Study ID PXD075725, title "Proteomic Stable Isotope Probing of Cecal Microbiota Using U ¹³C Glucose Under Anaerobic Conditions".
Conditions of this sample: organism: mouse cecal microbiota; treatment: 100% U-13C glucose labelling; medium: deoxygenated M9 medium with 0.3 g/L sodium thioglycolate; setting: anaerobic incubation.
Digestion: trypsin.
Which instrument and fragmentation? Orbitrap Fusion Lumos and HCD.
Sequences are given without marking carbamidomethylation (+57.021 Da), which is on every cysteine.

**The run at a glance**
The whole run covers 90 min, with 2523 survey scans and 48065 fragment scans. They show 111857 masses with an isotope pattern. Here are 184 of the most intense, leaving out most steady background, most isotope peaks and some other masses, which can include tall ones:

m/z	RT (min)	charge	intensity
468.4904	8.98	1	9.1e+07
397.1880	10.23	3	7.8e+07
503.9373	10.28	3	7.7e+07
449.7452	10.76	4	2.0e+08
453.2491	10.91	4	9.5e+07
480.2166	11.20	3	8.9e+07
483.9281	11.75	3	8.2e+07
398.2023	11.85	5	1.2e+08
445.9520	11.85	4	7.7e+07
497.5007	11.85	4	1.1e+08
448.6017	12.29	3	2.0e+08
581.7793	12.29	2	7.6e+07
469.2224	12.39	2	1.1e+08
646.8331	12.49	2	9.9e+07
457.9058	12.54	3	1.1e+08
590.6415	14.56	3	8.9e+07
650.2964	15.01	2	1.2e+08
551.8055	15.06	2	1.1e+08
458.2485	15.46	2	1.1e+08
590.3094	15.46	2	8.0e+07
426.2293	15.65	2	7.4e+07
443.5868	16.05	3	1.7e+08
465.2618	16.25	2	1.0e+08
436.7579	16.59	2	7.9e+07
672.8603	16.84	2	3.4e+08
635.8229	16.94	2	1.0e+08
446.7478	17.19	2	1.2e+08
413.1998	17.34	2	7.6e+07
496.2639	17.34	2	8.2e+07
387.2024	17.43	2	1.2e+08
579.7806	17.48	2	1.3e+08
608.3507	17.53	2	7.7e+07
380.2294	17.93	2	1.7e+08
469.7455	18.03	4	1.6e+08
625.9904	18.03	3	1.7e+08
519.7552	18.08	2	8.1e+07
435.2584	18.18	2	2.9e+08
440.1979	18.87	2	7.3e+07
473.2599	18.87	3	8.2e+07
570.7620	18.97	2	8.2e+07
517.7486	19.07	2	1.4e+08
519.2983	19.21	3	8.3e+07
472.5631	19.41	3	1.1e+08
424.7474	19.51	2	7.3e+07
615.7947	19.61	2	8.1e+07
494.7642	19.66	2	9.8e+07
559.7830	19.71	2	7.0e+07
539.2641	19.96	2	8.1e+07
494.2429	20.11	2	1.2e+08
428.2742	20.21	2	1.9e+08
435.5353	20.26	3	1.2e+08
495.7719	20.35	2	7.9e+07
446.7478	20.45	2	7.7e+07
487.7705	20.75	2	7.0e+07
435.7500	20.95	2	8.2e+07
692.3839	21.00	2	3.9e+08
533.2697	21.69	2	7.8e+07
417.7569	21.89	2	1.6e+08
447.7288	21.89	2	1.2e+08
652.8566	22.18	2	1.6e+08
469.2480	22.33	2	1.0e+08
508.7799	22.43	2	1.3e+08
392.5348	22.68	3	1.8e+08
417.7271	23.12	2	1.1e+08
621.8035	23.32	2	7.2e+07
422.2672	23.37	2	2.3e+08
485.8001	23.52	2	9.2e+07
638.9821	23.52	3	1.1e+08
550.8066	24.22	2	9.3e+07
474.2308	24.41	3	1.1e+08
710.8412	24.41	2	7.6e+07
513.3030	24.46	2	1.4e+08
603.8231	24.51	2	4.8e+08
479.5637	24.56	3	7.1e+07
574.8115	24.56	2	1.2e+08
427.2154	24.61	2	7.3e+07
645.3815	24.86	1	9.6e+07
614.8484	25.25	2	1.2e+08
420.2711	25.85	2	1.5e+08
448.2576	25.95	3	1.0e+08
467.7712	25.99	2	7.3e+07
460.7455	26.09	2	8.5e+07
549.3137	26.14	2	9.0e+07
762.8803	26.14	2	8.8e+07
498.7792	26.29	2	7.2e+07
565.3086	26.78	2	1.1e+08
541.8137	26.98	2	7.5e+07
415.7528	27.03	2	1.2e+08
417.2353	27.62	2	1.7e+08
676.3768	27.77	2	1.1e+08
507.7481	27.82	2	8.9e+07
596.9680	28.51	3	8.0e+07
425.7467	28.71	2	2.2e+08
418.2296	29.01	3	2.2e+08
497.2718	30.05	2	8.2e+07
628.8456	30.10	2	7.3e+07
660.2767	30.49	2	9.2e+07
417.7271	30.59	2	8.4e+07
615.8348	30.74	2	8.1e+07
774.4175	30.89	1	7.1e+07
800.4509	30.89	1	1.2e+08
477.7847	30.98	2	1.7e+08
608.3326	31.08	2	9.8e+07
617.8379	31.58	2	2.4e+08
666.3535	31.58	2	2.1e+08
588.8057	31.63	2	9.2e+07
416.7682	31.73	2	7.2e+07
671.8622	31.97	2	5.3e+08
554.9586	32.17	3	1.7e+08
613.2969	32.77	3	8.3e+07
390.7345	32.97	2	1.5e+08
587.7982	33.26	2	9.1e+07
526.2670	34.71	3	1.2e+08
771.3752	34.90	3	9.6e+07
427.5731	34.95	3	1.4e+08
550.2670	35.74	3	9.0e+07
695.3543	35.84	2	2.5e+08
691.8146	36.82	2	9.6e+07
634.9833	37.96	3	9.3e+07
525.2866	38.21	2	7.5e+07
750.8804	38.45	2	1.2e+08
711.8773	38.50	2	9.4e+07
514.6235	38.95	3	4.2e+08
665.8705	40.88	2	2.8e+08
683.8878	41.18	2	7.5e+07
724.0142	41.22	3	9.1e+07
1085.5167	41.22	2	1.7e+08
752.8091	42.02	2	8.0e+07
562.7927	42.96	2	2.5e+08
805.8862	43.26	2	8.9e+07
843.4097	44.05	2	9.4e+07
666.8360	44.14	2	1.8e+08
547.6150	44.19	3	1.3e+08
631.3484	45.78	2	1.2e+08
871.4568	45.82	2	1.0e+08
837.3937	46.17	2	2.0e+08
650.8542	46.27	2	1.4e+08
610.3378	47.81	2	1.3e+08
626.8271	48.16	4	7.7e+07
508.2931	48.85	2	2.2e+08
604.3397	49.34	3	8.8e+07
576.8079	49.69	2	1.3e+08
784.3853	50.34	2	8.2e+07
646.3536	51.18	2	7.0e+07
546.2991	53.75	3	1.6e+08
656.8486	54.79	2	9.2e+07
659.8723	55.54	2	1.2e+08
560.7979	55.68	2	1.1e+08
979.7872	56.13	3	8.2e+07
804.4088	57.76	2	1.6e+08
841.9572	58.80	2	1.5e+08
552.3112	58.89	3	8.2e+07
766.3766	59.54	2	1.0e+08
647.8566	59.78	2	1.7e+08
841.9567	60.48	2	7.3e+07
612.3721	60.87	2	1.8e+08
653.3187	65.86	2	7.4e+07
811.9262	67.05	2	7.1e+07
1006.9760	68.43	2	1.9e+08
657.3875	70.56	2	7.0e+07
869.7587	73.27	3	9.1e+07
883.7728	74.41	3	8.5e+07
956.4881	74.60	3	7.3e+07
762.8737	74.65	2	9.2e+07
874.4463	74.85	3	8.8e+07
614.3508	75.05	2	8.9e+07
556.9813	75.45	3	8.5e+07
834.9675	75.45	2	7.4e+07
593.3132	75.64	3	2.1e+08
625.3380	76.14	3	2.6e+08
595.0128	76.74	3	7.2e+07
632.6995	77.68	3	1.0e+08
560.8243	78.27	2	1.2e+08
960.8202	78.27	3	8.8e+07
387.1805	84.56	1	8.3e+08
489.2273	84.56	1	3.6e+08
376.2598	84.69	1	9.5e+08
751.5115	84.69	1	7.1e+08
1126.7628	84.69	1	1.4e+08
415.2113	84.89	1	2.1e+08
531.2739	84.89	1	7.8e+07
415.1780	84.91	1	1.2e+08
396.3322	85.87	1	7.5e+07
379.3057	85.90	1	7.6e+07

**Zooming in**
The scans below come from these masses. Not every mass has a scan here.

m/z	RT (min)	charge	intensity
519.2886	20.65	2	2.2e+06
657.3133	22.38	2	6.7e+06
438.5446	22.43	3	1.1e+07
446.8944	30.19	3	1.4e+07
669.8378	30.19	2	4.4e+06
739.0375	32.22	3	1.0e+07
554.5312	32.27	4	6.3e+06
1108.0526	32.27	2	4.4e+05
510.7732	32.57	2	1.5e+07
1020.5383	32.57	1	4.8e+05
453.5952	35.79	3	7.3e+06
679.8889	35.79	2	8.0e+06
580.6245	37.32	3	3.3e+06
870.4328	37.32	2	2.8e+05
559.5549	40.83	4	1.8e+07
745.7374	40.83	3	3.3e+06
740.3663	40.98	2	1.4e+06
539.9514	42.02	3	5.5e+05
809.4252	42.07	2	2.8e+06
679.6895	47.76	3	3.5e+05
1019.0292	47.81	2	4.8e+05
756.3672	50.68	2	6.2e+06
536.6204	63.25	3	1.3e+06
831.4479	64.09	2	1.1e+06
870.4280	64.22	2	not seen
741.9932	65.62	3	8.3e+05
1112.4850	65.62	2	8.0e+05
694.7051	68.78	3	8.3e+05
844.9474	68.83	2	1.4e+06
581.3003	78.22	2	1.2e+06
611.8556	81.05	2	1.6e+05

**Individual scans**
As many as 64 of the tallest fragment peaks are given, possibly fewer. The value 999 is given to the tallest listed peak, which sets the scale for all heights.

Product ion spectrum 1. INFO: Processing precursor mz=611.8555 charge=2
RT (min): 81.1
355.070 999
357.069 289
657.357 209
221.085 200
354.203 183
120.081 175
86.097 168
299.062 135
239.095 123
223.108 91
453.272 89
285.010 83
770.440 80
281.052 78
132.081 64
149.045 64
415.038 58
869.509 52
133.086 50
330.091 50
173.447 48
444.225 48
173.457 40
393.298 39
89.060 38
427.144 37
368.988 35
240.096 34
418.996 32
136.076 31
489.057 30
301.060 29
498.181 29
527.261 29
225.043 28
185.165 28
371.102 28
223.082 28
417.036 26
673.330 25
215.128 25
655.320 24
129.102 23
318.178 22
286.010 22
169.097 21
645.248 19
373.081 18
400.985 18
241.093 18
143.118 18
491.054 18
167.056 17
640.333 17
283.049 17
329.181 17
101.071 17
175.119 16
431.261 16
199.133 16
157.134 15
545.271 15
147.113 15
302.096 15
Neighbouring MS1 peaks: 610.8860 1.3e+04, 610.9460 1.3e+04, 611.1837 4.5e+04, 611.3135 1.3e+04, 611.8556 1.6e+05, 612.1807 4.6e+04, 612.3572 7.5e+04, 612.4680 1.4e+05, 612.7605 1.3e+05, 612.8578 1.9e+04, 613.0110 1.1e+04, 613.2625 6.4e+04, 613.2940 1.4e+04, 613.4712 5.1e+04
Labelled peaks: -
Call: no peptide assigned

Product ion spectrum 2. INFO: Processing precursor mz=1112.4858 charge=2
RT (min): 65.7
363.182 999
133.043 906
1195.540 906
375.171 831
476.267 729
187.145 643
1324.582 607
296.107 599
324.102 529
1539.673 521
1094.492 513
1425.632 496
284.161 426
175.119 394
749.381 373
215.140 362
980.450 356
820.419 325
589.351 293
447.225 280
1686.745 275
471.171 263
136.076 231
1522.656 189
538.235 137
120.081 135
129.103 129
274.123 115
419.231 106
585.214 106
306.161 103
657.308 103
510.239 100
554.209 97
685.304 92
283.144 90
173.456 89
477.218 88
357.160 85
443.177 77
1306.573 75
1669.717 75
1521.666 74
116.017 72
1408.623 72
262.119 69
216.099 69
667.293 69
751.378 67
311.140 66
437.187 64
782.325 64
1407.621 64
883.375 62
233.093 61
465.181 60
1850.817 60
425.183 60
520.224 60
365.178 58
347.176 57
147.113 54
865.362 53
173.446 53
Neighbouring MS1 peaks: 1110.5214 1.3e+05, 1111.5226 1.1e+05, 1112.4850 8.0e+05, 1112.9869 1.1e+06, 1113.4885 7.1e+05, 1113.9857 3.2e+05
Labelled peaks: 175.119 y1 | 306.161 y2 | 363.182 y3 | 476.267 y4 | 589.351 y5 | 749.381 y6 | 820.419 y7 | 980.450 y8 | 1094.492 y9 | 1195.540 y10 | 1324.582 y11 | 1425.632 y12 | 1539.673 y13 | 1686.745 y14 | 215.140 b2 | 375.171 b3 | 538.235 b4 | 685.304 b5 | 1306.573 y11-H2O | 1407.621 y12-H2O | 1521.666 y13-H2O | 1522.656 y13-NH3 | 1669.717 y14-NH3 | 357.160 b3-H2O | 520.224 b4-H2O | 667.293 b5-H2O | 782.325 b6-NH3 | 883.375 b7-NH3 | 187.145 a2 | 347.176 a3 | 510.239 a4 | 657.308 a5 | 216.099 internal-NT | 262.119 internal-FN | 274.123 internal-LC | 283.144 internal-YF-CO | 296.107 internal-CY-CO | 311.140 internal-YF | 324.102 internal-CY | 425.183 internal-YFN | 437.187 internal-LCY | 471.171 internal-CYF | 585.214 internal-CYFN | 120.081 Imm-F | 133.043 Imm-C(cam) | 136.076 Imm-Y | 1408.623 y12-H2O iso1
Call: TLCYFNTETNCACILGMR
Confidence: high

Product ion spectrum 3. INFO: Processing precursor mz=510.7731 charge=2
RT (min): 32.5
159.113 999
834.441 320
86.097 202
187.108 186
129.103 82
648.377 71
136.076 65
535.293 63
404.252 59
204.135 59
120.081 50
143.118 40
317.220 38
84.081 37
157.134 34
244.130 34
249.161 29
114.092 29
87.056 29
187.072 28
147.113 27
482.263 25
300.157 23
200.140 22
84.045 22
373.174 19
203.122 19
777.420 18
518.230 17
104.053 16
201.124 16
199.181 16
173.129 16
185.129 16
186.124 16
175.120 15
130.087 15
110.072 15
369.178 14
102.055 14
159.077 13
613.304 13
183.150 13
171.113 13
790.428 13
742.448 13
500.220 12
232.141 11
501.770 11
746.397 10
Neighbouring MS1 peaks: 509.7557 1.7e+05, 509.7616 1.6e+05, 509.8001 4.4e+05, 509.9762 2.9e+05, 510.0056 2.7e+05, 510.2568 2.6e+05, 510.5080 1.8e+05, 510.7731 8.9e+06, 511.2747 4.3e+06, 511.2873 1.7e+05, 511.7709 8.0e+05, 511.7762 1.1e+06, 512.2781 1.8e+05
Labelled peaks: 147.113 y1 | 204.135 y2 | 317.220 y3 | 404.252 y4 | 535.293 y5 | 648.377 y6 | 777.420 y7 | 834.441 y8 | 187.108 b2 | 244.130 b3 | 373.174 b4 | 129.103 y1-H2O | 130.087 y1-NH3 | 186.124 y2-H2O | 159.113 a2 | 501.770 precursor-H2O 2+ | 143.118 internal-IG-CO | 159.077 internal-GE-CO | 171.113 internal-IG | 173.129 internal-SI-CO | 187.072 internal-GE | 201.124 internal-SI | 300.157 internal-GEI | 84.045 Imm-E-H2O | 84.081 Imm-K-NH3 | 86.097 Imm-L/I | 102.055 Imm-E | 104.053 Imm-M
Call: SVGEIMSIGK
Confidence: high

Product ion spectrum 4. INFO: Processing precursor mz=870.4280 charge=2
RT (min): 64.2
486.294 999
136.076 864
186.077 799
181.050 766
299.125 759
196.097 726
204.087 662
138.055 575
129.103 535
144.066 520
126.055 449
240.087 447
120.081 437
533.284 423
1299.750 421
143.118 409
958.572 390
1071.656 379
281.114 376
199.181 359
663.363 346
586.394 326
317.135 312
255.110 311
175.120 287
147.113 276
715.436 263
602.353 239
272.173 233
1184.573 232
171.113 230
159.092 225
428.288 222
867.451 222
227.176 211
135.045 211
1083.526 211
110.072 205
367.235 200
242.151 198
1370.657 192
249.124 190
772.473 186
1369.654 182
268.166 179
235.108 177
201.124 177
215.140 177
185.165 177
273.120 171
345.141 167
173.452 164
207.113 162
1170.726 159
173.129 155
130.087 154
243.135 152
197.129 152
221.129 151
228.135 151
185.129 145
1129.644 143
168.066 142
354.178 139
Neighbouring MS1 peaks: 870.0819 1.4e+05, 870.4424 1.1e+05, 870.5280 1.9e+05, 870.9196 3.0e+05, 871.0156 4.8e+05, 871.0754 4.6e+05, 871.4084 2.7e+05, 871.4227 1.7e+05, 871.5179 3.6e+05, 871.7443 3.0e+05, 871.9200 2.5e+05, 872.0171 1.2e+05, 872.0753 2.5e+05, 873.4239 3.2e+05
Labelled peaks: -
Call: not identified
Seems to contain ions of: NGTVNATSEGFPFFPR, charge 2, m/z 870.92; its peaks: 175.120 y1 | 272.173 y2 | 273.120 b3 | 663.363 y5 | 867.451 y7 | 1083.526 y9 | 1184.573 y10 | 1369.654 y12

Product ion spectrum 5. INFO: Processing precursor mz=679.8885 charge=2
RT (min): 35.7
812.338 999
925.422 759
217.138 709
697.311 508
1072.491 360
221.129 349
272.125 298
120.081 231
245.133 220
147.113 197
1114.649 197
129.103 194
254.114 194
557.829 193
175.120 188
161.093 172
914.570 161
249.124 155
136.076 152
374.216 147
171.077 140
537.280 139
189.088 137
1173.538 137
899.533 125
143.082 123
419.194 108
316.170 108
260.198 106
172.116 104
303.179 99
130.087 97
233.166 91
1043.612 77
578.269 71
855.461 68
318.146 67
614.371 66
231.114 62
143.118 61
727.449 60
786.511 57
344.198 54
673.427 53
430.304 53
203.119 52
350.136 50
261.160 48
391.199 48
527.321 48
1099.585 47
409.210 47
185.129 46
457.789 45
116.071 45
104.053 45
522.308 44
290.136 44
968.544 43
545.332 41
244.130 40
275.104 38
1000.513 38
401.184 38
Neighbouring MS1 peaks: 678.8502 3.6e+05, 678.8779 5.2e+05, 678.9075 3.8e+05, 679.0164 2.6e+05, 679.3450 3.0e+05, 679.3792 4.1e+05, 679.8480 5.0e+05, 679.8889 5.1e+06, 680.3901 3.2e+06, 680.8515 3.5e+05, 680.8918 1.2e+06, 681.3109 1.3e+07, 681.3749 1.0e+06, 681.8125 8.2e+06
Labelled peaks: 147.113 y1 | 260.198 y2 | 430.304 y4 | 545.332 y5 | 673.427 y6 | 786.511 y7 | 914.570 y9 | 457.789 y9 2+ | 1043.612 y10 | 522.308 y10 2+ | 1114.649 y11 | 557.829 y11 2+ | 614.371 y12 2+ | 245.133 b2 | 316.170 b3 | 1000.513 b10 | 1099.585 b11 | 129.103 y1-H2O | 130.087 y1-NH3 | 527.321 y5-H2O | 217.138 a2 | 104.053 Imm-M
Call: MIAEGALKDAVIK
Confidence: high

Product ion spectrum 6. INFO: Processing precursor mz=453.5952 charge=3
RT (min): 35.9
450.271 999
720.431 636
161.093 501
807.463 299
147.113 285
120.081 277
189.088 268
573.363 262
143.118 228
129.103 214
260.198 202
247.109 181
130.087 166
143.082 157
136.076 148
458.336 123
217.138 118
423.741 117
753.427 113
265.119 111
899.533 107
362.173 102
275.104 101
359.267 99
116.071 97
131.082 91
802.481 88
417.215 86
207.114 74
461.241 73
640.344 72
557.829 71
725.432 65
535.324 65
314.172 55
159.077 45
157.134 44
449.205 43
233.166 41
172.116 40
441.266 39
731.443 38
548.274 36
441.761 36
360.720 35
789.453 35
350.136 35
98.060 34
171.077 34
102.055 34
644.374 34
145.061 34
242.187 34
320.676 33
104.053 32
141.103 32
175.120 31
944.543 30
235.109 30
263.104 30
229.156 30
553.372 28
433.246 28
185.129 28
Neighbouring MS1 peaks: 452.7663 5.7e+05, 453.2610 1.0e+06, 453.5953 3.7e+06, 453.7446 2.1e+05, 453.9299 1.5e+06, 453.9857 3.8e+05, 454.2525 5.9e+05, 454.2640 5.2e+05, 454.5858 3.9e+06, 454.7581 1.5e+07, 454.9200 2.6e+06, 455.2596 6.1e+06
Same neutral mass as scan 5, at another charge and at about the same time. Recurring here: that scan's y1, y2 and y11 2+.
Labelled peaks: 147.113 y1 | 260.198 y2 | 359.267 y3 | 557.829 y11 2+ | 129.103 y1-H2O | 130.087 y1-NH3 | 242.187 y2-H2O | 217.138 a2 | 102.055 Imm-E | 104.053 Imm-M
Call: MIAEGALKDAVIK
Confidence: fairly high
Probable co-eluting peptide: EYGIPADRLSIK, charge 3, m/z 454.59; its peaks: 350.136 b3 | 731.443 y6 | 802.481 y7 | 899.533 y8

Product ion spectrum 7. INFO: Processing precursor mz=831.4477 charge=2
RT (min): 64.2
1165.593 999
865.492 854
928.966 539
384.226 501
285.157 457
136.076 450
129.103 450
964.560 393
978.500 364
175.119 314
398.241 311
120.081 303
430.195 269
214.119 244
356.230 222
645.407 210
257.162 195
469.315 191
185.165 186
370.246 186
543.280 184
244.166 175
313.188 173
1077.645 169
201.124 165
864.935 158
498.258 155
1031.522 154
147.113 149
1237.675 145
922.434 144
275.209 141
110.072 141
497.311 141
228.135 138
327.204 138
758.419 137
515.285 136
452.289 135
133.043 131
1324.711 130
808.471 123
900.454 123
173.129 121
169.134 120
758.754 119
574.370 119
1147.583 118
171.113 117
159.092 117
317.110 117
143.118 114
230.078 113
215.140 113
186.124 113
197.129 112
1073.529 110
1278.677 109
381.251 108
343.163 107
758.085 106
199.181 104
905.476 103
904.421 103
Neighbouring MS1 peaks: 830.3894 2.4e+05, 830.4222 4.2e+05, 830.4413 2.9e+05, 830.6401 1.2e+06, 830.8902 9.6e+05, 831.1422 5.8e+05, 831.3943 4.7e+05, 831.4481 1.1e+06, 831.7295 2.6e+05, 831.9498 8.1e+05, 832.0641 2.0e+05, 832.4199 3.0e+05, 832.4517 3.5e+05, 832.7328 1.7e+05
Labelled peaks: 147.113 y1 | 244.166 y2 | 905.476 y9 | 1165.593 y11 | 1278.677 y12 | 214.119 b3 | 313.188 b4 | 384.226 b5 | 497.311 b6 | 129.103 y1-H2O | 327.204 y3-H2O | 398.241 y4-H2O | 1147.583 y11-H2O | 186.124 a3 | 356.230 a5 | 469.315 a6 | 343.163 internal-GVEG | 381.251 internal-VALP | 120.081 Imm-F | 136.076 Imm-Y
Call: GGVVALPYGVEGFATPK
Confidence: fairly high

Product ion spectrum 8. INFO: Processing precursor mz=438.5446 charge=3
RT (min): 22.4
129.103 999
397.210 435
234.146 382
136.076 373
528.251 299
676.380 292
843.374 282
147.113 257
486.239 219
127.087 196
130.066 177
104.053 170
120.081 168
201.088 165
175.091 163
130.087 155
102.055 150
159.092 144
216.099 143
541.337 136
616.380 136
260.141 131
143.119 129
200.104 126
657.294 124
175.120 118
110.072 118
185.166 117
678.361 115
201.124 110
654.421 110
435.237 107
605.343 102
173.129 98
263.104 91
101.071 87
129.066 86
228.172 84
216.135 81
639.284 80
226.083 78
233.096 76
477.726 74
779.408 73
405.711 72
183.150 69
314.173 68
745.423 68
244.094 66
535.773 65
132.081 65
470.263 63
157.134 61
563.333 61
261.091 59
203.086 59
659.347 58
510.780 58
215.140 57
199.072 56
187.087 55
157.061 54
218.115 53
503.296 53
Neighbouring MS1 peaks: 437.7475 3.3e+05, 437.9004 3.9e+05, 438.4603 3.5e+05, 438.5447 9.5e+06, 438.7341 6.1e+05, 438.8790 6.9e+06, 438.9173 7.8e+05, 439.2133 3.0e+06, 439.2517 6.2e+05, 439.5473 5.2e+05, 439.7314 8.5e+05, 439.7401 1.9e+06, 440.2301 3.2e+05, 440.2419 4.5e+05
Labelled peaks: 147.113 y1 | 234.146 y2 | 397.210 y3 | 528.251 y4 | 657.294 y5 | 843.374 y6 | 486.239 y7 2+ | 535.773 y8 2+ | 244.094 b2 | 129.103 y1-H2O | 130.087 y1-NH3 | 216.135 y2-H2O | 639.284 y5-H2O | 477.726 y7-NH3 2+ | 226.083 b2-H2O | 216.099 a2 | 102.055 Imm-E | 104.053 Imm-M | 136.076 Imm-Y | 159.092 Imm-W
Call: NEVKWEMYSK
Confidence: high

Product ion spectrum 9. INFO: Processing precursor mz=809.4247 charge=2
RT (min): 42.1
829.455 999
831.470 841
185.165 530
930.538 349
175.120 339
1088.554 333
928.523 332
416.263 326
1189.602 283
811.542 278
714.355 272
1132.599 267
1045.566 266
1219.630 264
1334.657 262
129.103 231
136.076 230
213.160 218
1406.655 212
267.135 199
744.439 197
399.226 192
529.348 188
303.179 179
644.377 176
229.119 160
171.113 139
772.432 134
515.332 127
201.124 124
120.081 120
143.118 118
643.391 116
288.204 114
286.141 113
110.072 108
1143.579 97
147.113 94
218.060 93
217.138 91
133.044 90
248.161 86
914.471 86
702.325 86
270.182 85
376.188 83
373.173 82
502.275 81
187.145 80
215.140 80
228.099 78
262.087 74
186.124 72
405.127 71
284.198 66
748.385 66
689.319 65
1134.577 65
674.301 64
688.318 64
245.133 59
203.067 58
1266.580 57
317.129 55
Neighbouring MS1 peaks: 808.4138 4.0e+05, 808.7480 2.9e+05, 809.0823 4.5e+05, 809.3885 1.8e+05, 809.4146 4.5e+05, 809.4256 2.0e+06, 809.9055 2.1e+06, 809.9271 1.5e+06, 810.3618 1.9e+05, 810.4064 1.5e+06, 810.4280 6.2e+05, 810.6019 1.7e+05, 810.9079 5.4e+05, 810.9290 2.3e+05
Labelled peaks: 175.120 y1 | 303.179 y2 | 416.263 y3 | 515.332 y4 | 643.391 y5 | 744.439 y6 | 831.470 y7 | 930.538 y8 | 1045.566 y9 | 1132.599 y10 | 1219.630 y11 | 1334.657 y12 | 171.113 b2 | 284.198 b3 | 399.226 b4 | 688.318 b7 | 143.118 a2 | 286.141 internal-GID | 373.173 internal-GIDS | 405.127 internal-DSSD
Call: LGIDSSDVSTQVIQR
Confidence: high
Probable co-eluting peptide: EVFVTQSIPDGGGVGR, charge 2, m/z 809.41; its peaks: 229.119 b2 | 376.188 b3 | 502.275 y6 | 714.355 y8 | 914.471 y10 | 1143.579 y12

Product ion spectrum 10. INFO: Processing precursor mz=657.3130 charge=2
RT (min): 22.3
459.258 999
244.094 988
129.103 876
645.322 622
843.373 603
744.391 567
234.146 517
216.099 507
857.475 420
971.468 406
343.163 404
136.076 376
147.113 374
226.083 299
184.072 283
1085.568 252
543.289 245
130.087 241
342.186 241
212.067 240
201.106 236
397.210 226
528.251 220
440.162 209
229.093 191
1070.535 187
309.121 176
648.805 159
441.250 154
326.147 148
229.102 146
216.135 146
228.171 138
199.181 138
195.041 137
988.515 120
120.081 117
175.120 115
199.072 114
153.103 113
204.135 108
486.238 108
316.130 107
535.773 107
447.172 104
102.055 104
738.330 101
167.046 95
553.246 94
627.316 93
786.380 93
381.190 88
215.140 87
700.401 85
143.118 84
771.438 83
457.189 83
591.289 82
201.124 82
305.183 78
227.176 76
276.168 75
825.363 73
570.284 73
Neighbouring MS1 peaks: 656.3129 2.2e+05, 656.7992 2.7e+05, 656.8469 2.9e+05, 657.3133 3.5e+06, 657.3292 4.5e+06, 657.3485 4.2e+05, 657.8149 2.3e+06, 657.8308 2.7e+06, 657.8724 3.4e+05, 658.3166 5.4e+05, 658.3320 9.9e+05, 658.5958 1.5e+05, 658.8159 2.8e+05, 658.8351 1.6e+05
The same neutral mass as scan 8, at another charge and at about the same time. Shared peaks include scan 8's b2, y1, y2, y3, y4, y6, y7 2+ and y8 2+.
Labelled peaks: 147.113 y1 | 234.146 y2 | 397.210 y3 | 528.251 y4 | 843.373 y6 | 971.468 y7 | 486.238 y7 2+ | 1070.535 y8 | 535.773 y8 2+ | 244.094 b2 | 343.163 b3 | 786.380 b6 | 129.103 y1-H2O | 130.087 y1-NH3 | 216.135 y2-H2O | 825.363 y6-H2O | 591.289 y9-H2O 2+ | 226.083 b2-H2O | 216.099 a2 | 648.805 precursor-NH3 2+ | 228.171 internal-VK | 316.130 internal-WE | 447.172 internal-WEM | 102.055 Imm-E | 136.076 Imm-Y
Call: NEVKWEMYSK
Confidence: high
Probable co-eluting peptide: NNPMLVGEPGTGK, charge 2, m/z 657.33; its peaks: 204.135 y2 | 229.093 b2 | 305.183 y3 | 326.147 b3 | 457.189 b4 | 459.258 y5 | 645.322 y7 | 744.391 y8 | 857.475 y9 | 988.515 y10 | 1085.568 y11

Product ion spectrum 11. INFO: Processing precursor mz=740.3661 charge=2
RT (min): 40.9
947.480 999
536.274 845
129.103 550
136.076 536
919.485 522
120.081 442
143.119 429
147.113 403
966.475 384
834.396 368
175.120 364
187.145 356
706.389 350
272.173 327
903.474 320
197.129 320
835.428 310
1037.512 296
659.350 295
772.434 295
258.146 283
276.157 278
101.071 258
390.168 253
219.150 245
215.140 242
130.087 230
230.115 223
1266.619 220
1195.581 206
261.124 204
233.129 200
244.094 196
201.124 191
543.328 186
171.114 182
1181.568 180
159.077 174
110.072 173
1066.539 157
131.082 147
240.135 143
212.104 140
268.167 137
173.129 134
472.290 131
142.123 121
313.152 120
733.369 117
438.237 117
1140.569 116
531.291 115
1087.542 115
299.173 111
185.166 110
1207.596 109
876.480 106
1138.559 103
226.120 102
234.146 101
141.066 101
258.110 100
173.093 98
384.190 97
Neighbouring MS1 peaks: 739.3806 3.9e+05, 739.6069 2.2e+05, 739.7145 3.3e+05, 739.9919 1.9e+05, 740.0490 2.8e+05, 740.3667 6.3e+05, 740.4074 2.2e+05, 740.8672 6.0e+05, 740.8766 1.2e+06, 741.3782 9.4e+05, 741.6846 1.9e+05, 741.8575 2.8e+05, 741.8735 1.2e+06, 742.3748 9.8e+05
Labelled peaks: 175.120 y1 | 531.291 y4 | 659.350 y5 | 772.434 y6 | 903.474 y7 | 1066.539 y8 | 1181.568 y9 | 171.114 b2 | 299.173 b3 | 143.119 a2 | 101.071 Imm-Q | 136.076 Imm-Y
Call: AVQDYMIQEVQR
Confidence: high

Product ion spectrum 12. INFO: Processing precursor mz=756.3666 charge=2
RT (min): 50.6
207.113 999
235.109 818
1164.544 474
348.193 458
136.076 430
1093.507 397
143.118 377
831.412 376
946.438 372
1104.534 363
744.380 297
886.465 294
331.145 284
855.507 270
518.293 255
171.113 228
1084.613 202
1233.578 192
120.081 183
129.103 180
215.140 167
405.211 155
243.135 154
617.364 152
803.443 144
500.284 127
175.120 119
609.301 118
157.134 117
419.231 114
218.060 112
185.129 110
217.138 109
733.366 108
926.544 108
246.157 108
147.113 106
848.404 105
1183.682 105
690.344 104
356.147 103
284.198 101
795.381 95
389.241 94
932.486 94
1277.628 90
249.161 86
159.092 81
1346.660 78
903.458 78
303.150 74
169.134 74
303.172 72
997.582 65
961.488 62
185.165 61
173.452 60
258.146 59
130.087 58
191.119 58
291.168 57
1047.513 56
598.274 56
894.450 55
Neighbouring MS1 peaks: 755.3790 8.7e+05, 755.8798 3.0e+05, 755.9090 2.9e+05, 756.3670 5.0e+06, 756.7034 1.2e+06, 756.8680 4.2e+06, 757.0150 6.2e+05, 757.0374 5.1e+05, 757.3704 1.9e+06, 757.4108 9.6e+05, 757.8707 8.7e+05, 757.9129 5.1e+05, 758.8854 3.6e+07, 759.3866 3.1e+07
Labelled peaks: 147.113 y1 | 389.241 y3 | 744.380 y6 | 831.412 y7 | 946.438 y8 | 1093.507 y9 | 1164.544 y10 | 1277.628 y11 | 235.109 b2 | 348.193 b3 | 419.231 b4 | 129.103 y1-H2O | 130.087 y1-NH3 | 258.146 y2-H2O | 207.113 a2 | 157.134 internal-IA-CO | 185.129 internal-IA | 215.140 internal-EL-CO | 243.135 internal-EL | 356.147 internal-PEE | 598.274 internal-PEELE | 120.081 Imm-F | 136.076 Imm-Y
Call: AYIAFDSPEELEK
Confidence: high

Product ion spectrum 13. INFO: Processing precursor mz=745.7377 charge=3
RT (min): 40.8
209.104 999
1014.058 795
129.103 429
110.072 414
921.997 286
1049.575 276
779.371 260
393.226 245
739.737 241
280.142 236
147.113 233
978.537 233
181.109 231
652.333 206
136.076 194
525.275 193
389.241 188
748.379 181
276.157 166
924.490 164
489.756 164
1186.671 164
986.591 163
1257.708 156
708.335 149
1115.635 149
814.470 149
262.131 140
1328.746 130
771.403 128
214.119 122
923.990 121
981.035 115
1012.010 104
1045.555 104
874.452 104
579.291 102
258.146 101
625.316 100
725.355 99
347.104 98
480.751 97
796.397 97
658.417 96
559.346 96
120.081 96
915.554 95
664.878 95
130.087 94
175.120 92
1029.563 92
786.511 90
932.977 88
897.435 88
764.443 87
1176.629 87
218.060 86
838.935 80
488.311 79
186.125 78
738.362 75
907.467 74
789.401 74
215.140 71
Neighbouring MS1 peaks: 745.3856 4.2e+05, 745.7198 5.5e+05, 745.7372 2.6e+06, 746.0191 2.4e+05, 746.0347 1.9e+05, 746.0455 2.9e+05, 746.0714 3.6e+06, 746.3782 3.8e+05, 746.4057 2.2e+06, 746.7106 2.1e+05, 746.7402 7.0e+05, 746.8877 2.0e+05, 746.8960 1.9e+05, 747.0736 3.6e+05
Labelled peaks: 147.113 y1 | 276.157 y2 | 389.241 y3 | 921.997 y18 2+ | 978.537 y19 2+ | 1014.058 y20 2+ | 1049.575 y21 2+ | 209.104 b2 | 280.142 b3 | 393.226 b4 | 579.291 b6 | 923.990 b19 2+ | 129.103 y1-H2O | 130.087 y1-NH3 | 258.146 y2-H2O | 262.131 b3-H2O | 181.109 a2 | 739.737 precursor-H2O 3+ | 214.119 internal-AAA | 110.072 Imm-H | 924.490 b19 2+ iso1
Call: HAALGEDAKAAAEADKIAILEK
Confidence: fairly high

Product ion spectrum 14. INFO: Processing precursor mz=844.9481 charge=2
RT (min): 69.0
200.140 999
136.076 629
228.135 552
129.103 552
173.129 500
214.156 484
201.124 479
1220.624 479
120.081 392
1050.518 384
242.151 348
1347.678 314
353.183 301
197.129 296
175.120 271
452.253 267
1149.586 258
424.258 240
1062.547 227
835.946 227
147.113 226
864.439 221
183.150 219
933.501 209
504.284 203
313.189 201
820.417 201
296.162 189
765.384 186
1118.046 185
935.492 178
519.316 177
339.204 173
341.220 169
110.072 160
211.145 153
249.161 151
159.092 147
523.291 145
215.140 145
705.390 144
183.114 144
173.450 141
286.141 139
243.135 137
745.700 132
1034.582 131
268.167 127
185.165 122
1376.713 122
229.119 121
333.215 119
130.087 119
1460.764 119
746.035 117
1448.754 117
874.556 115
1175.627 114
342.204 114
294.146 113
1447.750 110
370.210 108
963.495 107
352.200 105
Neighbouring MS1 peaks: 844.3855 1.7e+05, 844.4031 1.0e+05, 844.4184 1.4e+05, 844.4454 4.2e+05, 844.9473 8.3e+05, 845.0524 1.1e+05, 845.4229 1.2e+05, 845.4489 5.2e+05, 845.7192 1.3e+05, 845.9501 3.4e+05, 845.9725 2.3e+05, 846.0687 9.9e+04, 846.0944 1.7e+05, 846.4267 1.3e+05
Labelled peaks: 147.113 y1 | 333.215 y3 | 519.316 y5 | 765.384 y7 | 935.492 y9 | 1050.518 y10 | 1149.586 y11 | 1220.624 y12 | 1376.713 y14 | 1447.750 y15 | 242.151 b2 | 313.189 b3 | 370.210 b4 | 129.103 y1-H2O | 130.087 y1-NH3 | 296.162 b3-NH3 | 352.200 b4-H2O | 353.183 b4-NH3 | 452.253 b5-NH3 | 523.291 b6-NH3 | 214.156 a2 | 835.946 precursor-H2O 2+ | 286.141 internal-AVD | 1448.754 y15 iso1
Call: QLAGVAVDAVMDSVSVK
Confidence: high
Probable co-eluting peptide: NIIGDLELDQTLTSR, charge 2, m/z 844.45; its peaks: 175.120 y1 | 228.135 b2 | 341.220 b3 | 705.390 y6 | 820.417 y7 | 933.501 y8 | 1062.547 y9 | 1175.627 y10 | 1347.678 y12 | 1460.764 y13

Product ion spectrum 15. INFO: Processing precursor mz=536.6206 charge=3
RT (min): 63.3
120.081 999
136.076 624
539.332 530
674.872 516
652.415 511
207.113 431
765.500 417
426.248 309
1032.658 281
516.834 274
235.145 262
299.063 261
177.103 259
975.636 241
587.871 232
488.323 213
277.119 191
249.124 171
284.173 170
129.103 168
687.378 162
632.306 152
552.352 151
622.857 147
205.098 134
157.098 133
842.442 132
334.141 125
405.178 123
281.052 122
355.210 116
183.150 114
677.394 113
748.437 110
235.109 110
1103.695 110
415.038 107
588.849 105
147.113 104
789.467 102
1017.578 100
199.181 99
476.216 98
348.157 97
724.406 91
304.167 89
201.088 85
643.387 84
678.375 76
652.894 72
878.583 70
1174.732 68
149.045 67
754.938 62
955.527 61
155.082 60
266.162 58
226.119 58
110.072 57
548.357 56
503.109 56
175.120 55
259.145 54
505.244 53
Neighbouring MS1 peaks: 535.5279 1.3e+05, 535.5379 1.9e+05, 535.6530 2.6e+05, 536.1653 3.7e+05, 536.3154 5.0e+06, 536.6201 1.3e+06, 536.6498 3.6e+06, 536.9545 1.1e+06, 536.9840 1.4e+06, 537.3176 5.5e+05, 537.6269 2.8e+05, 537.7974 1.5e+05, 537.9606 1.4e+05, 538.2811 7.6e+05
Labelled peaks: 147.113 y1 | 789.467 y6 | 1017.578 y8 | 622.857 y11 2+ | 687.378 y12 2+ | 235.109 b2 | 129.103 y1-H2O | 678.375 y12-H2O 2+ | 207.113 a2 | 136.076 Imm-Y
Call: AYEGAVDLLMEIRK
Confidence: fairly high
Probable co-eluting peptide: VGFEAAGPILIIAAHK, charge 3, m/z 536.32; its peaks: 157.098 b2 | 284.173 y2 | 304.167 b3 | 355.210 y3 | 426.248 y4 | 539.332 y5 | 632.306 b7 | 652.415 y6 | 765.500 y7 | 842.442 b9 | 878.583 y8 | 955.527 b10 | 975.636 y9 | 1032.658 y10 | 1103.695 y11 | 1174.732 y12

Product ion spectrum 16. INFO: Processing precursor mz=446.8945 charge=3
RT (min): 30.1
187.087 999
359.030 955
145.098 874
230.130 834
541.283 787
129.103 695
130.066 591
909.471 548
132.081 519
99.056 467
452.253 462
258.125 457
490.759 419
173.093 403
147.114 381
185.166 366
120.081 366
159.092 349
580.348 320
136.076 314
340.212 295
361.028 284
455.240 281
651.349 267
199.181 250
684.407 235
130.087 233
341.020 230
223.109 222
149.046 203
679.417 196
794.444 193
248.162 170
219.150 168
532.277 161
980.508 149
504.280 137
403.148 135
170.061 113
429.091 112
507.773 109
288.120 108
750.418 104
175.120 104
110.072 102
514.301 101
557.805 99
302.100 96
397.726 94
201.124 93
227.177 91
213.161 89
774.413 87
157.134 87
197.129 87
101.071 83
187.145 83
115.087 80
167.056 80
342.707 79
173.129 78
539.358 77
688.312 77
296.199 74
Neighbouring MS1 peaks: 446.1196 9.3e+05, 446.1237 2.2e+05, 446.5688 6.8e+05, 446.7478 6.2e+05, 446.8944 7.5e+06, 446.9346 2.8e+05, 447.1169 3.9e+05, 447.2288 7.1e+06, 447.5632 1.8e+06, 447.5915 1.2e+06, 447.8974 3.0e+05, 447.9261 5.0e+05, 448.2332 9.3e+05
Labelled peaks: 147.114 y1 | 248.162 y2 | 452.253 y4 | 580.348 y5 | 679.417 y6 | 340.212 y6 2+ | 794.444 y7 | 397.726 y7 2+ | 909.471 y8 | 455.240 y8 2+ | 980.508 y9 | 490.759 y9 2+ | 541.283 y10 2+ | 258.125 b2 | 129.103 y1-H2O | 130.087 y1-NH3 | 532.277 y10-H2O 2+ | 230.130 a2 | 288.120 internal-TAD | 302.100 internal-ADD | 403.148 internal-TADD | 120.081 Imm-F | 159.092 Imm-W
Call: AWTADDVKGFTK
Confidence: high

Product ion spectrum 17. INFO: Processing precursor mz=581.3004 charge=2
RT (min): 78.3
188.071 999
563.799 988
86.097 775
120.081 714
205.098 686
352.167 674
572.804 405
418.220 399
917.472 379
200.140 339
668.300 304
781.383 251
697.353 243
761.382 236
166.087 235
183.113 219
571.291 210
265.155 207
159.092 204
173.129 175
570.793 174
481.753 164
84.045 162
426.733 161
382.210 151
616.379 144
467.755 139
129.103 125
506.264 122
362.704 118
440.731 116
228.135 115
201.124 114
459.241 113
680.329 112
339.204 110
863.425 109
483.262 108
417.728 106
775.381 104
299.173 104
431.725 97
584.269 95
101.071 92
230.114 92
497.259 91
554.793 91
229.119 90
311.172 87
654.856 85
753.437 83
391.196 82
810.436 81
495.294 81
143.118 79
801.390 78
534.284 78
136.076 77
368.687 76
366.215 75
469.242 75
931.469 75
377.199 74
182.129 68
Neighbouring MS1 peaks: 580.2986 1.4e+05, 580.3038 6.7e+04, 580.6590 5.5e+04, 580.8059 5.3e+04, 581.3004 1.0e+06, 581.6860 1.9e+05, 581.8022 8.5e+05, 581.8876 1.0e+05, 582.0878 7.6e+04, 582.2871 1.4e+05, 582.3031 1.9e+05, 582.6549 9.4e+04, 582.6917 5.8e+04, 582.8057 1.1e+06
Labelled peaks: 205.098 y1 | 352.167 y2 | 229.119 b2 | 697.353 b7 | 810.436 b8 | 680.329 b7-NH3 | 201.124 a2 | 299.173 internal-NAI | 311.172 internal-PVN | 382.210 internal-PVNA | 495.294 internal-PVNAI | 86.097 Imm-L/I | 120.081 Imm-F | 159.092 Imm-W
Call: IDSPVNAIFW
Confidence: medium

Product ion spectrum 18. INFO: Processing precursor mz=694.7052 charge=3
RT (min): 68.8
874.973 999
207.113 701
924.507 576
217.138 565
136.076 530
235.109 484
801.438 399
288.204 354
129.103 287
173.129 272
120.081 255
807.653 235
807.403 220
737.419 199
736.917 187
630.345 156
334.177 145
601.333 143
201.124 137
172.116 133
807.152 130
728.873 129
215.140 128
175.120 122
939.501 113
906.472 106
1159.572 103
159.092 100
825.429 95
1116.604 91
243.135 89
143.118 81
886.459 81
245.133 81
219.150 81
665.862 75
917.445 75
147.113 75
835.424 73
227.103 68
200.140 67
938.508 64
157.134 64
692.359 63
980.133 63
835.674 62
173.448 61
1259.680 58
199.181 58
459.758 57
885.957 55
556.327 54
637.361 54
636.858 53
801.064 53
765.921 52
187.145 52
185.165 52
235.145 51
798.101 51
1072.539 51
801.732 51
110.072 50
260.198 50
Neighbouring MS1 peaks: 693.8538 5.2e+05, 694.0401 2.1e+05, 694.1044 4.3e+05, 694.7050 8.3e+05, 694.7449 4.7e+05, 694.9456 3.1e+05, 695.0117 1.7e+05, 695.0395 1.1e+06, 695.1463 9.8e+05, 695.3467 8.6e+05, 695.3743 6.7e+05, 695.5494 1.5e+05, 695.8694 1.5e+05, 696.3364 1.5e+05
Labelled peaks: 175.120 y1 | 459.758 y8 2+ | 1116.604 y10 | 636.858 y11 2+ | 736.917 y13 2+ | 801.438 y14 2+ | 874.973 y15 2+ | 924.507 y16 2+ | 235.109 b2 | 334.177 b3 | 207.113 a2 | 173.129 internal-SL-CO | 201.124 internal-SL | 215.140 internal-EL-CO | 227.103 internal-PE | 243.135 internal-EL | 120.081 Imm-F | 136.076 Imm-Y | 637.361 y11 2+ iso1 | 737.419 y13 2+ iso1
Call: AYVFESLRPTPELSFAVR
Confidence: fairly high

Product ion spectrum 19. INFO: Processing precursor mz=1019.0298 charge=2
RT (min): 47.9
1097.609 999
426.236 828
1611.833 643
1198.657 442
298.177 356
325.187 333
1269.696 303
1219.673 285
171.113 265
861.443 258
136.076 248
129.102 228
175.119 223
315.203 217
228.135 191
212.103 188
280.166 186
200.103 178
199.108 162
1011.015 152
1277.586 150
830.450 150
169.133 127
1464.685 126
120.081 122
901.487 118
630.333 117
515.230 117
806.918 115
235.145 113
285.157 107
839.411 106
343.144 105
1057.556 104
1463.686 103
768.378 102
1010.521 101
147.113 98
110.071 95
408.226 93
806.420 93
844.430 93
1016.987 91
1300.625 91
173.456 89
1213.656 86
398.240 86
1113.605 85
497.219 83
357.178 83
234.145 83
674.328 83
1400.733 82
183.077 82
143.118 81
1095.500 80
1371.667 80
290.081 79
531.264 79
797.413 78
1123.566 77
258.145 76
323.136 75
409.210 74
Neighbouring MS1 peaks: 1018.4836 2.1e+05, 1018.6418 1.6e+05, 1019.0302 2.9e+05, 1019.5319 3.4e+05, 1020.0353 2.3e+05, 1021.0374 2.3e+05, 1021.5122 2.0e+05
Labelled peaks: 175.119 y1 | 531.264 y4 | 630.333 y5 | 830.450 y7 | 901.487 y8 | 1097.609 y10 | 1198.657 y11 | 1269.696 y12 | 1400.733 y13 | 1611.833 y15 | 806.420 y15 2+ | 199.108 b2 | 298.177 b3 | 426.236 b4 | 768.378 b7 | 839.411 b8 | 797.413 y15-H2O 2+ | 861.443 y16-H2O 2+ | 280.166 b3-H2O | 408.226 b4-H2O | 409.210 b4-NH3 | 171.113 a2 | 398.240 a4 | 1010.521 precursor-NH3 2+ | 212.103 internal-PN | 228.135 internal-VQ | 258.145 internal-VAS | 325.187 internal-PVQ | 343.144 internal-PNM | 515.230 internal-PNMAT | 806.918 y15 2+ iso1 | 1011.015 precursor-NH3 2+ iso1
Call: TPVQPNMATPVASIVNNQR
Confidence: high

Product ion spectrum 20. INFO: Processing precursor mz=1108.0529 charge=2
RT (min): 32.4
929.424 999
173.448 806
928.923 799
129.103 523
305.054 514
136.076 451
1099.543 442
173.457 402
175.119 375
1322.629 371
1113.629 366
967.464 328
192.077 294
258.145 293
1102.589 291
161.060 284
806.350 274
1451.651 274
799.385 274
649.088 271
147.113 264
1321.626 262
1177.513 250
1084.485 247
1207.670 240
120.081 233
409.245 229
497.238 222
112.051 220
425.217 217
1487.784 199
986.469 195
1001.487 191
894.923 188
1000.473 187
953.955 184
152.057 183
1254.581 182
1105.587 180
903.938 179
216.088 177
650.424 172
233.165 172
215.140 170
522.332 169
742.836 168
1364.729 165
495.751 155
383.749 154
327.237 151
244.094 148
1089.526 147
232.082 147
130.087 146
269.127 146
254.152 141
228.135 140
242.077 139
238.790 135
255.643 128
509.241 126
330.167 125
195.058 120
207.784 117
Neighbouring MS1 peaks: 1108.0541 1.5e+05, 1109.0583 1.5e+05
Labelled peaks: 147.113 y1 | 409.245 y3 | 522.332 y4 | 650.424 y5 | 258.145 b3 | 1321.626 b13 | 903.938 b17 2+ | 129.103 y1-H2O | 130.087 y1-NH3 | 1105.587 y9-NH3 | 425.217 b5-H2O | 497.238 b6-NH3 | 894.923 b17-H2O 2+ | 1099.543 precursor-NH3 2+ | 136.076 Imm-Y | 1322.629 b13 iso1
Call: SAVANAVNNHDLDEDKLYVK
Confidence: fairly high

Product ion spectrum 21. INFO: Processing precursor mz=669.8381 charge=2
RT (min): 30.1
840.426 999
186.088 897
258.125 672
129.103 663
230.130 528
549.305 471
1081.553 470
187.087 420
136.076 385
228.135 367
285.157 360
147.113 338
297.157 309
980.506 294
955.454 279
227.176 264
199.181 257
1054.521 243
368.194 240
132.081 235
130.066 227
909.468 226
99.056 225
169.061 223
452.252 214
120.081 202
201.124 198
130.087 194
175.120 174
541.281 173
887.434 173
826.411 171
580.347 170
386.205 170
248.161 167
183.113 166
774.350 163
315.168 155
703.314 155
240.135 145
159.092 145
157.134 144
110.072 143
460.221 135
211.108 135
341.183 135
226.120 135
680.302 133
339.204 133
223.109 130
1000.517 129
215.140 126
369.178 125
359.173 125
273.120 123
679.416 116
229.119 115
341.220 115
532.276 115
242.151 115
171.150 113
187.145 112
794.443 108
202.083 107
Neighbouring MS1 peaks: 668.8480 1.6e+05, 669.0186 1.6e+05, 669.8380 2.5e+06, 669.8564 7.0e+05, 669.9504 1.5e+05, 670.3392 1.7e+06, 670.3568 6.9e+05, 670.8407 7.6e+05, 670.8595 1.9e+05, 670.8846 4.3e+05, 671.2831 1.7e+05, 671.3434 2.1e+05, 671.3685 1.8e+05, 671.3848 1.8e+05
The same neutral mass as scan 16, in a different charge state and at about the same time. The peaks in common include scan 16's y2, y4, y5, y6, y7, y8, y9 and y10 2+.
Labelled peaks: 147.113 y1 | 248.161 y2 | 452.252 y4 | 580.347 y5 | 679.416 y6 | 794.443 y7 | 909.468 y8 | 980.506 y9 | 1081.553 y10 | 541.281 y10 2+ | 258.125 b2 | 359.173 b3 | 887.434 b8 | 129.103 y1-H2O | 130.087 y1-NH3 | 532.276 y10-H2O 2+ | 230.130 a2 | 120.081 Imm-F | 159.092 Imm-W
Call: AWTADDVKGFTK
Confidence: high

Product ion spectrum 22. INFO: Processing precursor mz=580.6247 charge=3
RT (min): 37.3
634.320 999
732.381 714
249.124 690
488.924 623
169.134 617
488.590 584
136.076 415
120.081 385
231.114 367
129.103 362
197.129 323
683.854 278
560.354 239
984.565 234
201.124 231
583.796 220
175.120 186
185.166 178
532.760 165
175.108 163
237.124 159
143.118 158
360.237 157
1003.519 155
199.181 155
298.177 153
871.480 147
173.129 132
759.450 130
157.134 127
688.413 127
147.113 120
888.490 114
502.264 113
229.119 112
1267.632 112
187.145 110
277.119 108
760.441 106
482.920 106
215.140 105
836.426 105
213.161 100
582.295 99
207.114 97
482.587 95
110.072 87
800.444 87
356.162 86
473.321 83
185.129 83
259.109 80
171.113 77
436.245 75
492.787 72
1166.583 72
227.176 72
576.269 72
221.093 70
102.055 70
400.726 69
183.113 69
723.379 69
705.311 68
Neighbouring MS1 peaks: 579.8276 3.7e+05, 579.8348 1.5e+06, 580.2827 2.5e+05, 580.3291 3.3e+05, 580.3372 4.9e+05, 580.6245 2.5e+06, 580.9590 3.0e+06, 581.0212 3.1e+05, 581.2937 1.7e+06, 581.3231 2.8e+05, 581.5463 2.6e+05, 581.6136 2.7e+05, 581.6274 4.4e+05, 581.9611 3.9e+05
Labelled peaks: 175.120 y1 | 360.237 y3 | 473.321 y4 | 560.354 y5 | 688.413 y6 | 759.450 y7 | 888.490 y8 | 1003.519 y9 | 502.264 y9 2+ | 1166.583 y10 | 583.796 y10 2+ | 1267.632 y11 | 634.320 y11 2+ | 683.854 y12 2+ | 732.381 y13 2+ | 488.590 y13 3+ | 277.119 b2 | 723.379 y13-H2O 2+ | 259.109 b2-H2O | 356.162 b3-H2O | 102.055 a1 | 249.124 a2 | 143.118 internal-IG-CO | 169.134 internal-PV-CO | 171.113 internal-IG | 173.129 internal-VT-CO | 183.113 internal-VT-H2O | 197.129 internal-PV | 201.124 internal-VT | 298.177 internal-PVT | 576.269 internal-PVTYD | 705.311 internal-PVTYDE | 120.081 Imm-F | 136.076 Imm-Y | 488.924 y13 3+ iso1
Call: EFPVTYDEAQSIGKR
Confidence: high

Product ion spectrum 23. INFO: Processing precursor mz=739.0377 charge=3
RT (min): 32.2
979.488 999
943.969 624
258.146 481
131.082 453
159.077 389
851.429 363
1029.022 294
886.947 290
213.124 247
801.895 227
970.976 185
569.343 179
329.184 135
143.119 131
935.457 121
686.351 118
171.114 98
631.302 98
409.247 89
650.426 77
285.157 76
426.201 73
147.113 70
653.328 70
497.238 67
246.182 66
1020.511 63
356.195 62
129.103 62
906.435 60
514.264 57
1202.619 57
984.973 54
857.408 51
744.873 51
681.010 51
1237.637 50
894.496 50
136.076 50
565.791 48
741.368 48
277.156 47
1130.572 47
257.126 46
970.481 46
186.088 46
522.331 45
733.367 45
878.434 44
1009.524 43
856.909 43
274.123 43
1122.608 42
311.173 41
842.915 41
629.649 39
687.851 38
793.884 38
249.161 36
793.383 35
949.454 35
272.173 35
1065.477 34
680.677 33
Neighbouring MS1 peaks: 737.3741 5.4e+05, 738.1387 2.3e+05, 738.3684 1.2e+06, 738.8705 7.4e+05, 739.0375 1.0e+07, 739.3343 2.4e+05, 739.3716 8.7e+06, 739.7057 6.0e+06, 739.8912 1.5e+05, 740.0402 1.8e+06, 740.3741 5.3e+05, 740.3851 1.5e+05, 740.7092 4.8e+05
Same neutral mass as scan 20, at another charge and at about the same time. Shared peaks include that scan's b3, y1, y3, y4 and y5.
Labelled peaks: 147.113 y1 | 246.182 y2 | 409.247 y3 | 522.331 y4 | 650.426 y5 | 894.496 y7 | 1009.524 y8 | 1122.608 y9 | 1237.637 y10 | 687.851 y11 2+ | 744.873 y12 2+ | 801.895 y13 2+ | 851.429 y14 2+ | 886.947 y15 2+ | 943.969 y16 2+ | 979.488 y17 2+ | 653.328 y17 3+ | 1029.022 y18 2+ | 686.351 y18 3+ | 159.077 b2 | 258.146 b3 | 329.184 b4 | 514.264 b6 | 129.103 y1-H2O | 793.383 y13-NH3 2+ | 842.915 y14-NH3 2+ | 878.434 y15-NH3 2+ | 935.457 y16-NH3 2+ | 970.481 y17-H2O 2+ | 970.976 y17-NH3 2+ | 1020.511 y18-NH3 2+ | 311.173 b4-H2O | 426.201 b5-NH3 | 497.238 b6-NH3 | 131.082 a2 | 733.367 precursor-NH3 3+ | 143.119 internal-AV-CO | 171.114 internal-AV | 186.088 internal-AN | 249.161 internal-LY-CO | 257.126 internal-ANA | 277.156 internal-LY | 285.157 internal-VAN | 356.195 internal-AVAN | 136.076 Imm-Y | 793.884 y13-NH3 2+ iso1
Call: SAVANAVNNHDLDEDKLYVK
Confidence: high

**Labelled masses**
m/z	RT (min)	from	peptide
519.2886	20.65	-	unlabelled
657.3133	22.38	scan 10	NEVKWEMYSK
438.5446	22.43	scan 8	NEVKWEMYSK
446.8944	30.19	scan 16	AWTADDVKGFTK
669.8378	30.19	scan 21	AWTADDVKGFTK
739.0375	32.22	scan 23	SAVANAVNNHDLDEDKLYVK
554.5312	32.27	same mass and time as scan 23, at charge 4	SAVANAVNNHDLDEDKLYVK
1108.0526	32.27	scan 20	SAVANAVNNHDLDEDKLYVK
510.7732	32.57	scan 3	SVGEIMSIGK
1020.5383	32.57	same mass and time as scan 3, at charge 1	SVGEIMSIGK
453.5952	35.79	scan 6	MIAEGALKDAVIK
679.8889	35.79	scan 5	MIAEGALKDAVIK
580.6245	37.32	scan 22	EFPVTYDEAQSIGKR
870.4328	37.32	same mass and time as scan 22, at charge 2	EFPVTYDEAQSIGKR
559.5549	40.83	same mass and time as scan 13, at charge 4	HAALGEDAKAAAEADKIAILEK
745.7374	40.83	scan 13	HAALGEDAKAAAEADKIAILEK
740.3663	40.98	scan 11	AVQDYMIQEVQR
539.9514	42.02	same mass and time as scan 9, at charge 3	LGIDSSDVSTQVIQR
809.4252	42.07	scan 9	LGIDSSDVSTQVIQR
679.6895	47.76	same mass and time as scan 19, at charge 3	TPVQPNMATPVASIVNNQR
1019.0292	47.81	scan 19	TPVQPNMATPVASIVNNQR
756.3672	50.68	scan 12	AYIAFDSPEELEK
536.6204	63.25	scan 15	AYEGAVDLLMEIRK
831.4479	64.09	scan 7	GGVVALPYGVEGFATPK
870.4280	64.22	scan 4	unlabelled
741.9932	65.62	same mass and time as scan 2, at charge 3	TLCYFNTETNCACILGMR
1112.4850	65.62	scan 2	TLCYFNTETNCACILGMR
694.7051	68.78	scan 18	AYVFESLRPTPELSFAVR
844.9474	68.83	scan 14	QLAGVAVDAVMDSVSVK
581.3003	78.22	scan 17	IDSPVNAIFW (uncertain)
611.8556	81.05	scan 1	unlabelled